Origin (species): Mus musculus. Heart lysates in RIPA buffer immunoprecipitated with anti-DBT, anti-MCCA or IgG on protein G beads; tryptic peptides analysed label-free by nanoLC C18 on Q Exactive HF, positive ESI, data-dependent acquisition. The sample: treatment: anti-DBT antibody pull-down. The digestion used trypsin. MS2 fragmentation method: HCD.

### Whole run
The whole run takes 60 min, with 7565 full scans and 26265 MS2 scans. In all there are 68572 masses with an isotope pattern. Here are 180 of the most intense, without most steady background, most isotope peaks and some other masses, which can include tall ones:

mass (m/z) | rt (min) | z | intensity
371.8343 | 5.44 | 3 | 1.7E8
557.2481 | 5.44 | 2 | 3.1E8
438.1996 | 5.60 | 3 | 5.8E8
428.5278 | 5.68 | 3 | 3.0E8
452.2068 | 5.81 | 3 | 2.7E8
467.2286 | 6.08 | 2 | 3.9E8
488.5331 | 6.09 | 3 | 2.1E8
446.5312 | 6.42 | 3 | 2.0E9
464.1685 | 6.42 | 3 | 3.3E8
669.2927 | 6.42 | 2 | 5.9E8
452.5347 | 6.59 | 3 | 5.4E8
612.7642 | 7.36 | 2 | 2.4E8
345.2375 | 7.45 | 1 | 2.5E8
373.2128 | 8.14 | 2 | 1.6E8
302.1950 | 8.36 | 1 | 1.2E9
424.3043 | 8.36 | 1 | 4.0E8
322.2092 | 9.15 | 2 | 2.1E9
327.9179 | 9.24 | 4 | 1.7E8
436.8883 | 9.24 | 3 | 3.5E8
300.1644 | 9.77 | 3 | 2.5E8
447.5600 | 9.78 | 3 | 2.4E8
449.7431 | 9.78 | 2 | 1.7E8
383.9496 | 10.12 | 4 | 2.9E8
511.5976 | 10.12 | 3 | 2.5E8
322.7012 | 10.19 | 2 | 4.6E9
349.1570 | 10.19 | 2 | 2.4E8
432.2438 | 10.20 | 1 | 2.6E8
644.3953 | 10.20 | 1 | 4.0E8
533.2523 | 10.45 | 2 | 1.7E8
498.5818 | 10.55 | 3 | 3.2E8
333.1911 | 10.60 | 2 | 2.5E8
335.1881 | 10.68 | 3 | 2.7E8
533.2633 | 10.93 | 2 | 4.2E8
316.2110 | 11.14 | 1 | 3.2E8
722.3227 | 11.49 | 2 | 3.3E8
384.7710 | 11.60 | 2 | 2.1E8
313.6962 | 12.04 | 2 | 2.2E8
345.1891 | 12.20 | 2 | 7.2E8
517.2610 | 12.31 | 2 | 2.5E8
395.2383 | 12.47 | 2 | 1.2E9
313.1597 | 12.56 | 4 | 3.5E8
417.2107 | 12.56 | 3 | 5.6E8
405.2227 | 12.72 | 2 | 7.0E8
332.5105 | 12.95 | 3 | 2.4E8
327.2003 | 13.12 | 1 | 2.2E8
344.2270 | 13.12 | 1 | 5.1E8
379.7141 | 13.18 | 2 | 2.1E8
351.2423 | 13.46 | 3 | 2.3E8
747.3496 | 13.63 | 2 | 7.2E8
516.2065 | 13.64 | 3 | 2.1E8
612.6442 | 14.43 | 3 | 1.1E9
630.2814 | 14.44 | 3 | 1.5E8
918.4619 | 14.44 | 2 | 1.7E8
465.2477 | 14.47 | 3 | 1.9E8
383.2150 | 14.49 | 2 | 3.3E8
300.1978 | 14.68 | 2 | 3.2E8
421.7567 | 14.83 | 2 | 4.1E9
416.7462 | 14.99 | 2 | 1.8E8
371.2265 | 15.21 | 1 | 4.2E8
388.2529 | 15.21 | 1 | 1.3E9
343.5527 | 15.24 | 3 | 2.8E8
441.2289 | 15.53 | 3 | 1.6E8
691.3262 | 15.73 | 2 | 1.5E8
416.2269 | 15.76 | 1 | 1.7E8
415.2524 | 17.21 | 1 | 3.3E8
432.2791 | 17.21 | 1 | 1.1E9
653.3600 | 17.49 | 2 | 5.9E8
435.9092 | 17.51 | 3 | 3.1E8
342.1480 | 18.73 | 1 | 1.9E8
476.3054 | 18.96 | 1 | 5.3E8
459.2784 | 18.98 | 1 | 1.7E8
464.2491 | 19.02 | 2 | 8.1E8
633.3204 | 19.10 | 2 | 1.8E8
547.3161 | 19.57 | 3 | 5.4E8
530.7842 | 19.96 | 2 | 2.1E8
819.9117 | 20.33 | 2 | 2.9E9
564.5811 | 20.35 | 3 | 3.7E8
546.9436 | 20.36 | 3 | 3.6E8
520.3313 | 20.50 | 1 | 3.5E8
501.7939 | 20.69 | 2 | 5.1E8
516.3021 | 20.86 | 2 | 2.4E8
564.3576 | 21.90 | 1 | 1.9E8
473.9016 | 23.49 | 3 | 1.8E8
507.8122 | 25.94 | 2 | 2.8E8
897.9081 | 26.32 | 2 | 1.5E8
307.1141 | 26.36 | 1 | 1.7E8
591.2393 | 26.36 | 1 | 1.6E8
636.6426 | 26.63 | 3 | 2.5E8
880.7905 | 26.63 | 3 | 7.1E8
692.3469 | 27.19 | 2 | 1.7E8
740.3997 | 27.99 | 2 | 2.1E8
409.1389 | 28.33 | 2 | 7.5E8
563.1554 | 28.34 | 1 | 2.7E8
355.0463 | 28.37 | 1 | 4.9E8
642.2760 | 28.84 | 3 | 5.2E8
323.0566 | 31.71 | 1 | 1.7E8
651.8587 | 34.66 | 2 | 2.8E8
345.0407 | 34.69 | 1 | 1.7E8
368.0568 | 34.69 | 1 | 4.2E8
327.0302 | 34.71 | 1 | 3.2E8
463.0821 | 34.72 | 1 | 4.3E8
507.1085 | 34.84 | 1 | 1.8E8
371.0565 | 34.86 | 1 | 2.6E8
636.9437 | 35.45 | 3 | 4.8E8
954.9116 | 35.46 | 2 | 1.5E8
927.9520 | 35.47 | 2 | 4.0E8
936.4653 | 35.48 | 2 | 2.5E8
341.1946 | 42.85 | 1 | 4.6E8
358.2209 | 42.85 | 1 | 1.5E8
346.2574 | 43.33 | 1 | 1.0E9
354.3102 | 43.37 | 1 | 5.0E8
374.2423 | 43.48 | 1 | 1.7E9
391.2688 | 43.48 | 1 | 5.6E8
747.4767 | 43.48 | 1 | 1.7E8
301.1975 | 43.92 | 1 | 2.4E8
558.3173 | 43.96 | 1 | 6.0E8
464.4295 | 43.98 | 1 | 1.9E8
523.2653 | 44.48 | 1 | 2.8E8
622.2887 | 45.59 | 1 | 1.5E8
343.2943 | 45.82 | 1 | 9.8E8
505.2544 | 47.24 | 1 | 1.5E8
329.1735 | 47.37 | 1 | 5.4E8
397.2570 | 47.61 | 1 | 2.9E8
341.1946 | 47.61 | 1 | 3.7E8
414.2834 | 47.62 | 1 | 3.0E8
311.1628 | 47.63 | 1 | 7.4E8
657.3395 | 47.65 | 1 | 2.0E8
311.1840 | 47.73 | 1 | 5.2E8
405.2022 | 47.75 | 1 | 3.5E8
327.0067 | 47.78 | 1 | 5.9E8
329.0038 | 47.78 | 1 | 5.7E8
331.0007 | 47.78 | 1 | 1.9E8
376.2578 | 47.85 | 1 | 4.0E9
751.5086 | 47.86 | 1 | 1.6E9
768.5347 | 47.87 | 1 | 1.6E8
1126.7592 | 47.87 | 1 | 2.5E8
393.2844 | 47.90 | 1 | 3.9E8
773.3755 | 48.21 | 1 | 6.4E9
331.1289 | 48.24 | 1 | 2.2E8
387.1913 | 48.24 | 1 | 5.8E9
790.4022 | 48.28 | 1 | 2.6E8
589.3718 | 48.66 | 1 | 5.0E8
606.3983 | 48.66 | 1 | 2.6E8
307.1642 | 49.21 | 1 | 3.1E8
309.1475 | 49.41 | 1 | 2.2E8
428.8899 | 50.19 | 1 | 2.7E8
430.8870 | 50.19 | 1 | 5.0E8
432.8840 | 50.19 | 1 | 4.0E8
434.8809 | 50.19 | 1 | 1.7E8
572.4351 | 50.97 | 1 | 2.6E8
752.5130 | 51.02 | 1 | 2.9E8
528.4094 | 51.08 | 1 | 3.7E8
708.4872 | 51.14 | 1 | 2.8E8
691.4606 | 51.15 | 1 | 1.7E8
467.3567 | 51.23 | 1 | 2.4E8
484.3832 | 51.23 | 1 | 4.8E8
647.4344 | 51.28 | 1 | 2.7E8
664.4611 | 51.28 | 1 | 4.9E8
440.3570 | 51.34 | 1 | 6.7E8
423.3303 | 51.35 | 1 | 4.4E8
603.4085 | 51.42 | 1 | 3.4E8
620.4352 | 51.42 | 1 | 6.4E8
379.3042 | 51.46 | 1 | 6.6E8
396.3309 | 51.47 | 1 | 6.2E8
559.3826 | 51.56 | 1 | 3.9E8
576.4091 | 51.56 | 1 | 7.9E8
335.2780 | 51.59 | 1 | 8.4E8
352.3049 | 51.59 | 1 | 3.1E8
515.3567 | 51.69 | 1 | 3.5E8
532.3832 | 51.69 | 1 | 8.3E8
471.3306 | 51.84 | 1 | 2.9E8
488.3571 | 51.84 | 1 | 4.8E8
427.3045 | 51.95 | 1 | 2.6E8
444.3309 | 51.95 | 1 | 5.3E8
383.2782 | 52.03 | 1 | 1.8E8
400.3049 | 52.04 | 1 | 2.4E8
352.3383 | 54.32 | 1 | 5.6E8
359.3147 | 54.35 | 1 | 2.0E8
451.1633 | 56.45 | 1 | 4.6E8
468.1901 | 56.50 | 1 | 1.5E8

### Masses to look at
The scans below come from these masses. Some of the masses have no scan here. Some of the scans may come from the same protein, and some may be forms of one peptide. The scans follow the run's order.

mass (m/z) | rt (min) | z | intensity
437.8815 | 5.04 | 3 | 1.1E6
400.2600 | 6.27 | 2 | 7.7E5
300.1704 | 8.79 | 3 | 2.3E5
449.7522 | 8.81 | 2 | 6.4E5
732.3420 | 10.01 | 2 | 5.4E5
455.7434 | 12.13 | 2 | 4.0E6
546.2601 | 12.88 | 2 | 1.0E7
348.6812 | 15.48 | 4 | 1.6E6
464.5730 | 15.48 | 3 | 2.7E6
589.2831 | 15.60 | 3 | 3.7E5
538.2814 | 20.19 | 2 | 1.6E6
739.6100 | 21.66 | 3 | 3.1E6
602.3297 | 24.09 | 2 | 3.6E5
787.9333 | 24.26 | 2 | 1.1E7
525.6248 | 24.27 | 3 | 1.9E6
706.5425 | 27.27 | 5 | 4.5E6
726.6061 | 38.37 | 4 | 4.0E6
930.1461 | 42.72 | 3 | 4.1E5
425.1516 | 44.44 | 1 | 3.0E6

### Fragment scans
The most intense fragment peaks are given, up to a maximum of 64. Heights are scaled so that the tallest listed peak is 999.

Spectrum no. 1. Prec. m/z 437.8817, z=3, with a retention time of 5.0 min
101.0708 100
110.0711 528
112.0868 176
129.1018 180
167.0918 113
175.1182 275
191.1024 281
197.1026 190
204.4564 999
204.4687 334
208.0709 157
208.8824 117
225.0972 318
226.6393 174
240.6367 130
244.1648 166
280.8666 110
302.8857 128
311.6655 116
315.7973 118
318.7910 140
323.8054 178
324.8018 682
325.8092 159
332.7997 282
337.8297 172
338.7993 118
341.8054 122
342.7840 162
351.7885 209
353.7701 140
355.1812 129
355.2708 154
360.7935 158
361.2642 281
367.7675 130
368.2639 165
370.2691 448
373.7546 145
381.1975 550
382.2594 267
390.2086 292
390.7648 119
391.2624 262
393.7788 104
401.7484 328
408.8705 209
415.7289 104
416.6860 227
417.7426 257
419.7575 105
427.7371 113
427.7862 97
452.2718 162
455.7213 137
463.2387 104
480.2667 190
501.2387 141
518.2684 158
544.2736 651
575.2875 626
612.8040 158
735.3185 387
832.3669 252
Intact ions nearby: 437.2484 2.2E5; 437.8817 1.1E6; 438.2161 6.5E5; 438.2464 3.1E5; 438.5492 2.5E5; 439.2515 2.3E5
Match: SHRVPC[Carbamidomethyl]GQNTR
Confidence in the match: firm, 99%
Source protein: Titin (Ttn, A2ASS6)
Matched peaks: {"101.0708": "imm. Q", "110.0711": "imm. H", "112.0868": "imm. R-NH3", "175.1182": "y1", "191.1024": "b3++", "197.1026": "a2", "225.0972": "b2", "240.6367": "b4++", "381.1975": "b3", "390.2086": "y3", "408.8705": "y10+++", "416.6860": "y7++", "452.2718": "a4", "463.2387": "b4-NH3", "480.2667": "b4", "501.2387": "y4-NH3", "518.2684": "y4", "544.2736": "y9++", "575.2875": "y5", "612.8040": "y10++", "735.3185": "y6", "832.3669": "y7"}

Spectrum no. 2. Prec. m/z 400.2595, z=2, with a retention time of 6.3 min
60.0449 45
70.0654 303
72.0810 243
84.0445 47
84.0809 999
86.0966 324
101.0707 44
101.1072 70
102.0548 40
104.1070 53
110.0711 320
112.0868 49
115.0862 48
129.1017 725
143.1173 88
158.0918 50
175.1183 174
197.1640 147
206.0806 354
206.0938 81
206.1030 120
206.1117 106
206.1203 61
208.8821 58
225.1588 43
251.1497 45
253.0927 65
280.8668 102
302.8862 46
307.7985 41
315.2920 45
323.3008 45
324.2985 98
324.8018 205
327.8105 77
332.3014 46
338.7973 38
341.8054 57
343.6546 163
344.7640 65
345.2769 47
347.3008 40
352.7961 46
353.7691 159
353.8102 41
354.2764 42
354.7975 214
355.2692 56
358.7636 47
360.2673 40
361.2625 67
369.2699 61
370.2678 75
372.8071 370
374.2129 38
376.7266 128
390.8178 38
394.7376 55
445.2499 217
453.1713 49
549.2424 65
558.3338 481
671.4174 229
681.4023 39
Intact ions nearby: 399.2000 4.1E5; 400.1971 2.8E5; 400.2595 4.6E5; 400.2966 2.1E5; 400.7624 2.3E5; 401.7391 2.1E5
Match: KLIAQAR
Confidence in the match: firm, 98%
Source protein: Laminin subunit alpha-5 (Lama5, Q61001) (or a close relative)
Matched peaks: {"84.0445": "imm. Q-NH3", "84.0809": "imm. K-NH3", "86.0966": "imm. L/I", "101.0707": "imm. Q", "101.1072": "a1", "112.0868": "imm. R-NH3", "158.0918": "y1-NH3", "175.1183": "y1", "225.1588": "b2-NH3", "355.2692": "b3", "374.2129": "y3", "445.2499": "y4", "558.3338": "y5", "671.4174": "y6"}

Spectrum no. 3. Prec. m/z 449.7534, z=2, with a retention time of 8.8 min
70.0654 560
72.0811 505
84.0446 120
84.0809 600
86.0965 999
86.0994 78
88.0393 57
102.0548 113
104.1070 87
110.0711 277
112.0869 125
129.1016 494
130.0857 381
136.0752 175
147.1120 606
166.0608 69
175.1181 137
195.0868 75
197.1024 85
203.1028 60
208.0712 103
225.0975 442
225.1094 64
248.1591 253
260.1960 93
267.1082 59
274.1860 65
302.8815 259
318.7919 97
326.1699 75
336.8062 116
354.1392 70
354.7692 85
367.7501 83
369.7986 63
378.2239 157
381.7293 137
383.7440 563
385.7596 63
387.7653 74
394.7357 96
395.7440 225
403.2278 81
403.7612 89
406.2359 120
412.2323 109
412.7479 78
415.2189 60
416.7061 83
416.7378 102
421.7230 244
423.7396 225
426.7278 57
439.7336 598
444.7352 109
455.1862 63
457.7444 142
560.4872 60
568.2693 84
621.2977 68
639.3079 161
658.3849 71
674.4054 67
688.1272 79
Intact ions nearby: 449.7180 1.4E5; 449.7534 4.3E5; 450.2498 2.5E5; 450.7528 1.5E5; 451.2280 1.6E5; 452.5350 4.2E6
Match: SHETLAIK
Confidence in the match: firm, 99%
Source protein: Titin (Ttn, A2ASS6)
Matched peaks: {"84.0446": "imm. E-H2O", "84.0809": "imm. K-NH3", "86.0965": "imm. L/I", "102.0548": "imm. E", "110.0711": "imm. H", "129.1016": "y1-H2O", "130.0857": "y1-NH3", "147.1120": "y1", "197.1024": "a2", "225.0975": "b2", "260.1960": "y2", "354.1392": "b3", "406.2359": "y7++", "415.2189": "internal ETLA", "455.1862": "b4", "568.2693": "b5", "621.2977": "b6-H2O", "639.3079": "b6", "674.4054": "y6"}

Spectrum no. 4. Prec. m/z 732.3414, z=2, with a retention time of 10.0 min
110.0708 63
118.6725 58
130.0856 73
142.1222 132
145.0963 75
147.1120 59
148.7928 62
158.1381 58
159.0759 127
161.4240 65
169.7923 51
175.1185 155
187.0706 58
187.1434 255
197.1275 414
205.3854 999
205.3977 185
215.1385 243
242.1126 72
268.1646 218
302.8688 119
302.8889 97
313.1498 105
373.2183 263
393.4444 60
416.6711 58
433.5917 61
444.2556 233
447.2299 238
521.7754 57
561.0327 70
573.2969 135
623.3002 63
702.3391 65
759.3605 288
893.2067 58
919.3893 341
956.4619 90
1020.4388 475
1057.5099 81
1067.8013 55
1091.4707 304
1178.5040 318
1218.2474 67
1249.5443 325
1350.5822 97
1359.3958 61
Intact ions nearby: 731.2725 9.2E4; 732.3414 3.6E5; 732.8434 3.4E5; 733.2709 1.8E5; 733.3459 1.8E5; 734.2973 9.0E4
Match: ITASATC[Carbamidomethyl]GEEAPTR
Confidence in the match: firm, 99%
Source protein: Laminin subunit alpha-5 (Lama5, Q61001)
Matched peaks: {"159.0759": "internal AS", "175.1185": "y1", "187.0706": "internal GE", "187.1434": "a2", "197.1275": "b2-H2O", "215.1385": "b2", "268.1646": "b3-H2O", "373.2183": "y3", "444.2556": "y4", "573.2969": "y5", "702.3391": "y6", "759.3605": "y7", "919.3893": "y8", "1091.4707": "b11", "1178.5040": "y11", "1249.5443": "y12", "1350.5822": "y13"}

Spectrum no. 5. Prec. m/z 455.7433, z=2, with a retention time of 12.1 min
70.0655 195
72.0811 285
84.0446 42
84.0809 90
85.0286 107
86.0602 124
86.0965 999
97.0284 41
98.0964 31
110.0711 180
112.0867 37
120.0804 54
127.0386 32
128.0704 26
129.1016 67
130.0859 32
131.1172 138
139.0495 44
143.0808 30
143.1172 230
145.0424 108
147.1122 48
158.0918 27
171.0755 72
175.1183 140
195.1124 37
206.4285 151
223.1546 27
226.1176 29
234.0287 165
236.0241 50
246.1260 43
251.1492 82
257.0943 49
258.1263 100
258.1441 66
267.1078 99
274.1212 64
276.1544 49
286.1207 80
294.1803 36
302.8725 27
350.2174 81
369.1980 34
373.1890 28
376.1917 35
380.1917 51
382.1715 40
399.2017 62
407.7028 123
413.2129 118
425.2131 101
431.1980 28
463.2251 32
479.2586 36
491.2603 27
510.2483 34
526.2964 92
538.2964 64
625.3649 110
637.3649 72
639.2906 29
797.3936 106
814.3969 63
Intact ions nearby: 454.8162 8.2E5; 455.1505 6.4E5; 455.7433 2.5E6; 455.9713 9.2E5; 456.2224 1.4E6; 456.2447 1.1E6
Match: no reliable match

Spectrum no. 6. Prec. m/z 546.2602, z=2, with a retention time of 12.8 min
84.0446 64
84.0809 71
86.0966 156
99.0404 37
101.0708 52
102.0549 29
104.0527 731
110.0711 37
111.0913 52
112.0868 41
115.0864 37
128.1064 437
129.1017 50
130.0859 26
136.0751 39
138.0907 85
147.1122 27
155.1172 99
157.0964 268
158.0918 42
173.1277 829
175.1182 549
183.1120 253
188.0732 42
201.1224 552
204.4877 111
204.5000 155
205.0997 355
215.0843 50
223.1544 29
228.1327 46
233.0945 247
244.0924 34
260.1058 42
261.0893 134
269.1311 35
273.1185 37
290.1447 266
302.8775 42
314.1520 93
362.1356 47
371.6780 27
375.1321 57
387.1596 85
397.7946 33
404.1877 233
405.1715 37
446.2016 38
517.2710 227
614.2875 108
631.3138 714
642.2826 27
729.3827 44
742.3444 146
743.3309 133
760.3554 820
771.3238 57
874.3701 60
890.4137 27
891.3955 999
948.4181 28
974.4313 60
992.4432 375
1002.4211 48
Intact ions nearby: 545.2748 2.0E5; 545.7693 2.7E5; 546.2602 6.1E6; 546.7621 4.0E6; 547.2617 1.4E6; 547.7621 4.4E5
Match: VTMQ[Deamidated]NLNDR
Confidence in the match: firm, 99%
Source protein: Keratin, type I cytoskeletal 10 (KRT10, P13645, Homo sapiens) (or a close relative), a common contaminant
Matched peaks: {"86.0966": "imm. L/I", "104.0527": "imm. M", "112.0868": "imm. R-NH3", "158.0918": "y1-NH3", "173.1277": "a2", "175.1182": "y1", "183.1120": "b2-H2O", "201.1224": "b2", "205.0997": "internal TM-CO", "215.0843": "internal TM-H2O", "228.1327": "internal NL", "233.0945": "internal TM", "244.0924": "internal Q[Deamidated]N", "261.0893": "internal MQ[Deamidated]", "273.1185": "y2-NH3", "290.1447": "y2", "314.1520": "b3-H2O", "362.1356": "internal TMQ[Deamidated]", "371.6780": "y6-H2O++", "375.1321": "internal MQ[Deamidated]N", "387.1596": "y3-NH3", "404.1877": "y3", "446.2016": "y7++", "517.2710": "y4", "614.2875": "y5-NH3", "631.3138": "y5", "742.3444": "y6-H2O", "743.3309": "y6-NH3", "760.3554": "y6", "874.3701": "y7-NH3", "891.3955": "y7", "974.4313": "y8-H2O", "992.4432": "y8"}

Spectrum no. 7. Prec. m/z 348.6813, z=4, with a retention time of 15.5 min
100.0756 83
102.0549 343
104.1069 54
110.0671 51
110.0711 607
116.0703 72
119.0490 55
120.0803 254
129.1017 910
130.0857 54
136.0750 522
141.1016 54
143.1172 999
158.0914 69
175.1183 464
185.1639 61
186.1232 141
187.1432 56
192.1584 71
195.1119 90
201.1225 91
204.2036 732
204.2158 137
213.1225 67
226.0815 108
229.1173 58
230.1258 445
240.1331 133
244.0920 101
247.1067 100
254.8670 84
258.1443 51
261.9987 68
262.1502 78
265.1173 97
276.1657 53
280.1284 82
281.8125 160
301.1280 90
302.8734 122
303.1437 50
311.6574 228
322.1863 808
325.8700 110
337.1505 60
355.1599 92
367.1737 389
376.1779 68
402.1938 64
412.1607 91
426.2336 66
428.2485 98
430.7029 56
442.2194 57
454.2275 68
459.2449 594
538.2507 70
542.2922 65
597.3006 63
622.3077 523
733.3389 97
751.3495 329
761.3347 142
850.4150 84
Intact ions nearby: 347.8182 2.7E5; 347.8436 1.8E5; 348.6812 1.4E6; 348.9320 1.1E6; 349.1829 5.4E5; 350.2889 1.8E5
Match: GLKENVEYHFR
Confidence in the match: firm, 99%
Source protein: Titin (Ttn, A2ASS6)
Matched peaks: {"102.0549": "imm. E", "110.0711": "imm. H", "120.0803": "imm. F", "136.0750": "imm. Y", "141.1016": "b3-H2O++", "143.1172": "a2", "158.0914": "y1-NH3", "175.1183": "y1", "201.1225": "internal VE-CO", "226.0815": "internal EN-H2O", "229.1173": "internal VE", "230.1258": "y3++", "240.1331": "internal KE-H2O", "244.0920": "internal EN", "258.1443": "internal KE", "301.1280": "internal YH", "303.1437": "y4-NH3++", "311.6574": "y4++", "322.1863": "y2", "367.1737": "y5-H2O++", "376.1779": "y5++", "428.2485": "b4", "442.2194": "y3-NH3", "459.2449": "y3", "538.2507": "y8-H2O++", "542.2922": "b5", "622.3077": "y4", "733.3389": "y5-H2O", "751.3495": "y5", "850.4150": "y6"}

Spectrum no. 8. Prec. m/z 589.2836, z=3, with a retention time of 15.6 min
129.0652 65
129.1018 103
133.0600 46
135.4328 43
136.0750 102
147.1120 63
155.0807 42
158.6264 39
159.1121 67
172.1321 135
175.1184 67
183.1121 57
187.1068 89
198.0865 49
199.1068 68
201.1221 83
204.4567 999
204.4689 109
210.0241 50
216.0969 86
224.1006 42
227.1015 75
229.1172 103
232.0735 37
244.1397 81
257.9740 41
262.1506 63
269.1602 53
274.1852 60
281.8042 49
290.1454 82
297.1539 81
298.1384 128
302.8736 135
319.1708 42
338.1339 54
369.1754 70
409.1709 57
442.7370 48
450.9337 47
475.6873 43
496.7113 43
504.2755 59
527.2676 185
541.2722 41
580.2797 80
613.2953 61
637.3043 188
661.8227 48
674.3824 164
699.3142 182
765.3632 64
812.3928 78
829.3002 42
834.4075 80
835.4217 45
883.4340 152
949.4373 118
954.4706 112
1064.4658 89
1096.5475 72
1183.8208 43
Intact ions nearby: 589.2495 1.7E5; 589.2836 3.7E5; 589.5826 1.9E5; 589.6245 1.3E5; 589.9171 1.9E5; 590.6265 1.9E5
Match: GASVEPEAAAALGDHQSR
Confidence in the match: firm, 99%
Source protein: Nebulin-related-anchoring protein (Nrap, Q80XB4)
Matched peaks: {"129.0652": "b2", "175.1184": "y1", "198.0865": "b3-H2O", "216.0969": "b3", "244.1397": "y2-H2O", "262.1506": "y2", "297.1539": "b4-H2O", "298.1384": "internal PEA", "369.1754": "internal PEAA", "527.2676": "y4", "613.2953": "y12++", "661.8227": "y13++", "699.3142": "y6", "883.4340": "y8", "1096.5475": "y11"}

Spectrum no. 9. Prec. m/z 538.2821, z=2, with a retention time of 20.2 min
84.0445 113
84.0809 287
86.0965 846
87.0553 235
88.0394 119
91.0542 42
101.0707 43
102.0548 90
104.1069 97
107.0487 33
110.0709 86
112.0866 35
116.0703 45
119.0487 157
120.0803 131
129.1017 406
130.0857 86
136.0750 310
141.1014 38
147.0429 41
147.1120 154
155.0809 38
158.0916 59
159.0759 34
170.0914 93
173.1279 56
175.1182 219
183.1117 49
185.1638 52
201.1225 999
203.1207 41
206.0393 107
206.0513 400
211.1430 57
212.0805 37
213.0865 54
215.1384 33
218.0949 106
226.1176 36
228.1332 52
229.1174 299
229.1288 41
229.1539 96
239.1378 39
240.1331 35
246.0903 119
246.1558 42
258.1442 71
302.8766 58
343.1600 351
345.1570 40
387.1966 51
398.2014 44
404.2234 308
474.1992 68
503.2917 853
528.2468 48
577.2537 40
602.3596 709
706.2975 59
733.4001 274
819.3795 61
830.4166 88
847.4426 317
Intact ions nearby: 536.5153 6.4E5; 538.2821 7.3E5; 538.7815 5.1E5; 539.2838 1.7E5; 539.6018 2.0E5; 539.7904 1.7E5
Match: DLNMVVSAAR
Confidence in the match: firm, 99%
Source protein: Titin (Ttn, A2ASS6)
Matched peaks: {"86.0965": "imm. L/I", "87.0553": "imm. N", "88.0394": "a1", "112.0866": "imm. R-NH3", "158.0916": "y1-NH3", "159.0759": "internal SA", "175.1182": "y1", "201.1225": "a2", "218.0949": "internal NM-CO", "228.1332": "internal LN", "229.1174": "b2", "229.1288": "y2-NH3", "240.1331": "internal VSA-H2O", "246.0903": "internal NM", "246.1558": "y2", "258.1442": "internal VSA", "343.1600": "b3", "345.1570": "internal NMV", "387.1966": "y4-NH3", "404.2234": "y4", "474.1992": "b4", "503.2917": "y5", "602.3596": "y6", "733.4001": "y7", "847.4426": "y8"}

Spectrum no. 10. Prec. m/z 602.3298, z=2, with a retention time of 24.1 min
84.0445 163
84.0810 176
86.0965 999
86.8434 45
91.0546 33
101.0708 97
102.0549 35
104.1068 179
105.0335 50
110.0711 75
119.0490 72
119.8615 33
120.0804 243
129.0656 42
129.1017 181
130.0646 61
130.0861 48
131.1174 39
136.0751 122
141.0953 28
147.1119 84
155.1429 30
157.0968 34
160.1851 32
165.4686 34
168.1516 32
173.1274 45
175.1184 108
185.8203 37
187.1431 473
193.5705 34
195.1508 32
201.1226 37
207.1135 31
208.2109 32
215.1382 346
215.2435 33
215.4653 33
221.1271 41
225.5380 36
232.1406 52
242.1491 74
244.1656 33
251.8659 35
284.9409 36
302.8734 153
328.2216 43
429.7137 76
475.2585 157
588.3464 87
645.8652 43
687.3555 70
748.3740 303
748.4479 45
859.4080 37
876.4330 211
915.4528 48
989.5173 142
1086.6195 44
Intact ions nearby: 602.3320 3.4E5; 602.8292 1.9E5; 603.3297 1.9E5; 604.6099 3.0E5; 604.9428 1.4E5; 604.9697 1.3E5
Match: TLIQC[Carbamidomethyl]LGSVGR
Confidence in the match: firm, 99%
Source protein: Cullin-associated NEDD8-dissociated protein 2 (Cand2, Q6ZQ73)
Matched peaks: {"84.0445": "imm. Q-NH3", "86.0965": "imm. L/I", "101.0708": "imm. Q", "129.1017": "internal VG-CO", "157.0968": "internal VG", "175.1184": "y1", "187.1431": "a2", "215.1382": "b2", "232.1406": "y2", "242.1491": "internal IQ", "328.2216": "b3", "429.7137": "y8-H2O++", "475.2585": "y5", "588.3464": "y6", "748.3740": "y7", "859.4080": "y8-NH3", "876.4330": "y8", "989.5173": "y9"}

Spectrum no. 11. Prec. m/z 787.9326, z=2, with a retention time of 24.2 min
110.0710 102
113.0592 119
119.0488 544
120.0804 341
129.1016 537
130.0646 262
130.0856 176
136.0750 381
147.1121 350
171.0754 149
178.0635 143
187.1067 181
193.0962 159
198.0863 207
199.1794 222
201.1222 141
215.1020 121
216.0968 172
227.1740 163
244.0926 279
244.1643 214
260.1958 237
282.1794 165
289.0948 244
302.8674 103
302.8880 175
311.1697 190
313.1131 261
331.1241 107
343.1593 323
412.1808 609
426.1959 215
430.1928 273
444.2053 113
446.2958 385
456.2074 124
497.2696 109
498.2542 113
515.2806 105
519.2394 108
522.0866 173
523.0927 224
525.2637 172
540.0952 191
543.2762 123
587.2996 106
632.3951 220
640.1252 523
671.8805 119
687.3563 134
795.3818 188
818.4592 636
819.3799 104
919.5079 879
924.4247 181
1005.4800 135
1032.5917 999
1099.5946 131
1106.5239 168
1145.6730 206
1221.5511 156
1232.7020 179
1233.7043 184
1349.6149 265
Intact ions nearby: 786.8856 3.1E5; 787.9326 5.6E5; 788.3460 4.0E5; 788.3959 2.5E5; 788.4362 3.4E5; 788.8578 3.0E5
Match: VDQSILTGESVSVIK
Confidence in the match: firm, 99%
Source protein: Sarcoplasmic/endoplasmic reticulum calcium ATPase 2 (Atp2a2, O55143) (or a close relative)
Matched peaks: {"129.1016": "y1-H2O", "130.0856": "y1-NH3", "147.1121": "y1", "187.1067": "a2", "198.0863": "internal QS-H2O", "201.1222": "internal SI", "215.1020": "b2", "216.0968": "internal QS", "244.0926": "internal DQ", "260.1958": "y2", "313.1131": "internal DQS-H2O", "331.1241": "internal DQS", "343.1593": "b3", "412.1808": "b4-H2O", "430.1928": "b4", "444.2053": "internal DQSI", "446.2958": "y4", "515.2806": "a5", "525.2637": "b5-H2O", "543.2762": "b5", "632.3951": "y6", "671.8805": "y13-H2O++", "818.4592": "y8", "919.5079": "y9", "1032.5917": "y10", "1145.6730": "y11", "1232.7020": "y12", "1233.7043": "y12 13C"}
Likely interfering peptide: ILGADTSVDLEETGR [z=2] - b2 227.1740, y7 819.3799, y9 1005.4800, y10 1106.5239, y11 1221.5511, y13 1349.6149

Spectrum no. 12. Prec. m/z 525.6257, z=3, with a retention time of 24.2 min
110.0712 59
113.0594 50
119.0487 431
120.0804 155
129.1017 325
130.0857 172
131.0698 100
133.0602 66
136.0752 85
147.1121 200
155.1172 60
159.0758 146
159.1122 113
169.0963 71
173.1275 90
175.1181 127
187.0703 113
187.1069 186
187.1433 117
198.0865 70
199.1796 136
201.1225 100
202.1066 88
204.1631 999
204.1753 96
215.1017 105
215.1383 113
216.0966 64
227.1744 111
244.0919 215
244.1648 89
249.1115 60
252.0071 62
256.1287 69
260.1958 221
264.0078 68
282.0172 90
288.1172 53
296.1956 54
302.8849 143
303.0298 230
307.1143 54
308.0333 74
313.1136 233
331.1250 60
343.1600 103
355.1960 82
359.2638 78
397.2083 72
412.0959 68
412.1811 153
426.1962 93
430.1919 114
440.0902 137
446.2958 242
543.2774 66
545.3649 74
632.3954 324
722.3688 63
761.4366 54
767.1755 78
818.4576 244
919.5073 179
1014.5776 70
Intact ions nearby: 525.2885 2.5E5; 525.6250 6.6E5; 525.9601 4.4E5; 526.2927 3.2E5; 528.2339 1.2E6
Same neutral mass as scan 11, in a different charge state and at about the same time. Shared peaks include that scan's b4, b5, y1, y2, y4, y6, y8 and y9.
Match: VDQSILTGESVSVIK
Confidence in the match: firm, 99%
Source protein: Sarcoplasmic/endoplasmic reticulum calcium ATPase 2 (Atp2a2, O55143) (or a close relative)
Matched peaks: {"129.1017": "y1-H2O", "130.0857": "y1-NH3", "147.1121": "y1", "187.1069": "a2", "215.1017": "b2", "215.1383": "y4-NH3++", "260.1958": "y2", "288.1172": "internal TGE", "313.1136": "internal DQS-H2O", "331.1250": "internal DQS", "343.1600": "b3", "359.2638": "y3", "412.1811": "b4-H2O", "430.1919": "b4", "446.2958": "y4", "543.2774": "b5", "545.3649": "y5", "632.3954": "y6", "761.4366": "y7", "818.4576": "y8", "919.5073": "y9", "1014.5776": "y10-H2O"}

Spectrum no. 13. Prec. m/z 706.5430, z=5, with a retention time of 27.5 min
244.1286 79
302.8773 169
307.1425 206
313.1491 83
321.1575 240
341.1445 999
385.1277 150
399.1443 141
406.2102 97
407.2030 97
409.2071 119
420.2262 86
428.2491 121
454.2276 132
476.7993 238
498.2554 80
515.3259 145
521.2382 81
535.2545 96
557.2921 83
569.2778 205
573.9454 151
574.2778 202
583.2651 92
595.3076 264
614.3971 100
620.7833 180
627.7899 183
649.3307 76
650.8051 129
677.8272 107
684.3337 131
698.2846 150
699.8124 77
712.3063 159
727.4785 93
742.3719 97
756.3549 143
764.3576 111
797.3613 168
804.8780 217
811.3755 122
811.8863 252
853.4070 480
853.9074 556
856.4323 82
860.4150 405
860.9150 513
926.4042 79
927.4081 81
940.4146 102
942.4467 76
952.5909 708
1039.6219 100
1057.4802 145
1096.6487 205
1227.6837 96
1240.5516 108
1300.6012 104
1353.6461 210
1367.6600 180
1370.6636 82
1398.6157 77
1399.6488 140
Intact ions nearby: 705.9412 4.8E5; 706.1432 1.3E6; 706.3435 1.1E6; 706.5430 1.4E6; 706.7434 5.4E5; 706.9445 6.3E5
Match: unknown

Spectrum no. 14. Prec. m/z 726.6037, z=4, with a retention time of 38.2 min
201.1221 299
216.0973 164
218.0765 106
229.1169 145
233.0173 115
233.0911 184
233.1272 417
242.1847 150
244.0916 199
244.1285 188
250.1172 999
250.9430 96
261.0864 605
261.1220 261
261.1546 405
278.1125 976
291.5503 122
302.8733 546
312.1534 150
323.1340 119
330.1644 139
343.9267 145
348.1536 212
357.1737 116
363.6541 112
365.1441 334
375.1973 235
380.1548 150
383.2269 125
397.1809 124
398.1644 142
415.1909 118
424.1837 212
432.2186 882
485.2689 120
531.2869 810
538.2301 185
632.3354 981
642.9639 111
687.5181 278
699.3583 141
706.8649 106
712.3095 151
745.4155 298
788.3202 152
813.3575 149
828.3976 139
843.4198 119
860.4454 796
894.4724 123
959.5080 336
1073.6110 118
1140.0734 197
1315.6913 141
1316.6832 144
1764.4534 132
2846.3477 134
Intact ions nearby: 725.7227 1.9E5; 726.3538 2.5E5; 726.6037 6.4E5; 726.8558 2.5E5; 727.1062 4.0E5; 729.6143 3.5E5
Match: NYSPYYN[Deamidated]TIDDLKDQIVDLTVGNNK
Confidence in the match: tentative, 45%
Competing matches: NYSPYYNTIDDLKDQ[Deamidated]IVDLTVGNNK, speculative, 25%; NYSPYYNTIDDLKDQIVDLTVGNNK selected as M+1, speculative, 20%
Source protein: Keratin, type I cytoskeletal 9 (KRT9, P35527, Homo sapiens) (or a close relative), a common contaminant
Matched peaks (top candidate): {"201.1221": "internal TV", "216.0973": "internal DQ-CO", "229.1169": "internal ID", "233.1272": "internal PY-CO", "242.1847": "internal LK", "244.0916": "internal DQ", "244.1285": "y2-NH3", "250.1172": "a2", "261.0864": "b2-NH3", "261.1220": "internal PY", "261.1546": "y2", "278.1125": "b2", "312.1534": "internal N[Deamidated]TI-H2O", "330.1644": "internal N[Deamidated]TI", "348.1536": "internal YSP", "357.1737": "internal DQI", "365.1441": "b3", "375.1973": "y3", "415.1909": "y4-NH3", "424.1837": "internal PYY", "432.2186": "y4", "485.2689": "internal LKDQ", "531.2869": "y5", "632.3354": "y6", "745.4155": "y7", "788.3202": "b6", "843.4198": "y8-NH3", "860.4454": "y8", "959.5080": "y9", "1140.0734": "y20++", "1315.6913": "y12", "1316.6832": "y12 13C"}

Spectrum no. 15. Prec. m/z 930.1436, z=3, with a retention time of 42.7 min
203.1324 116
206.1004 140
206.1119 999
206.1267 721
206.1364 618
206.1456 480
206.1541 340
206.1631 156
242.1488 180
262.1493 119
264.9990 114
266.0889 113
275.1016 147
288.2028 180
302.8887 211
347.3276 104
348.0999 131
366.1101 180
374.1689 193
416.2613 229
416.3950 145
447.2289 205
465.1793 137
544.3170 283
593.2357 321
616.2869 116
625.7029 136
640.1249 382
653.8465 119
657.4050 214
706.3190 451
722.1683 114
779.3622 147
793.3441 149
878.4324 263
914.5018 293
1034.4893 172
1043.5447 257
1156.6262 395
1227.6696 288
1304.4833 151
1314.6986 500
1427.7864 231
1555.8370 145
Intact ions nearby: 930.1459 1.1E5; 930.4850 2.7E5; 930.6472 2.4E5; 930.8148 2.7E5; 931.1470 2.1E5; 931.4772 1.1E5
Match: [Acetyl]-YC[Carbamidomethyl]VQLSQIQAQISALEEQLQQIR
Confidence in the match: good, 90%
Source protein: Keratin, type I cytoskeletal 10 (KRT10, P13645, Homo sapiens) (or a close relative), a common contaminant
Matched peaks: {"242.1488": "internal QL", "288.2028": "y2", "348.0999": "b2-H2O", "366.1101": "b2", "416.2613": "y3", "465.1793": "b3", "544.3170": "y4", "593.2357": "b4", "657.4050": "y5", "706.3190": "b5", "793.3441": "b6", "914.5018": "y7", "1034.4893": "b8", "1043.5447": "y8", "1156.6262": "y9", "1227.6696": "y10", "1314.6986": "y11", "1427.7864": "y12", "1555.8370": "y13"}

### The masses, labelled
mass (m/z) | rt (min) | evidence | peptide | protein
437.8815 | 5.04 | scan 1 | SHRVPC[Carbamidomethyl]GQNTR | Ttn
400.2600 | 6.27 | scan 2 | KLIAQAR | Lama5 (or a close relative)
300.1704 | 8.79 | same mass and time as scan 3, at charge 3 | SHETLAIK | Ttn
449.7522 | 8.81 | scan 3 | SHETLAIK | Ttn
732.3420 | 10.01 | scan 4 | ITASATC[Carbamidomethyl]GEEAPTR | Lama5
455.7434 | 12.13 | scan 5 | unassigned | -
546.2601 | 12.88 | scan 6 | VTMQ[Deamidated]NLNDR | KRT10 of Homo sapiens (or a close relative), a contaminant
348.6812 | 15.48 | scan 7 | GLKENVEYHFR | Ttn
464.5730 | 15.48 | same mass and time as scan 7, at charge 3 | GLKENVEYHFR | Ttn
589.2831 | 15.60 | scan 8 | GASVEPEAAAALGDHQSR | Nrap
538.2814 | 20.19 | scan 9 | DLNMVVSAAR | Ttn
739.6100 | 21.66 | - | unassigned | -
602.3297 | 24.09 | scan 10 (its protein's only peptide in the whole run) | TLIQC[Carbamidomethyl]LGSVGR | Cand2 (rests on one peptide)
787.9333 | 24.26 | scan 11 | VDQSILTGESVSVIK | Atp2a2 (or a close relative)
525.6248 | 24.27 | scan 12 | VDQSILTGESVSVIK | Atp2a2 (or a close relative)
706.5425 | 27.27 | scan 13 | unassigned | -
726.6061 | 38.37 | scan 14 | NYSPYYN[Deamidated]TIDDLKDQIVDLTVGNNK (modification uncertain) | KRT9 of Homo sapiens (or a close relative), a contaminant
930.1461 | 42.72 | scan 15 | [Acetyl]-YC[Carbamidomethyl]VQLSQIQAQISALEEQLQQIR | KRT10 of Homo sapiens (or a close relative), a contaminant
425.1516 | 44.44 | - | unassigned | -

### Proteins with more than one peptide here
- Scans 1, 3, 7 and 9: 4 peptides of Titin (Ttn, A2ASS6). These scans cover residues 32080-32090, 33322-33331, 34171-34181 and 34778-34785 of its 35213 residues.
- Scans 2 and 4: 2 peptides of Laminin subunit alpha-5 (Lama5, Q61001). These scans cover residues 63-76 and 2723-2729 of its 3718 residues. 1 of the peptides could also come from a close relative.
- Scans 6 and 15: 2 peptides of Keratin, type I cytoskeletal 10 (KRT10, P13645, Homo sapiens), a common contaminant. These scans cover residues 148-156 and 400-422 of its 584 residues. 1 of the peptides could also come from a close relative.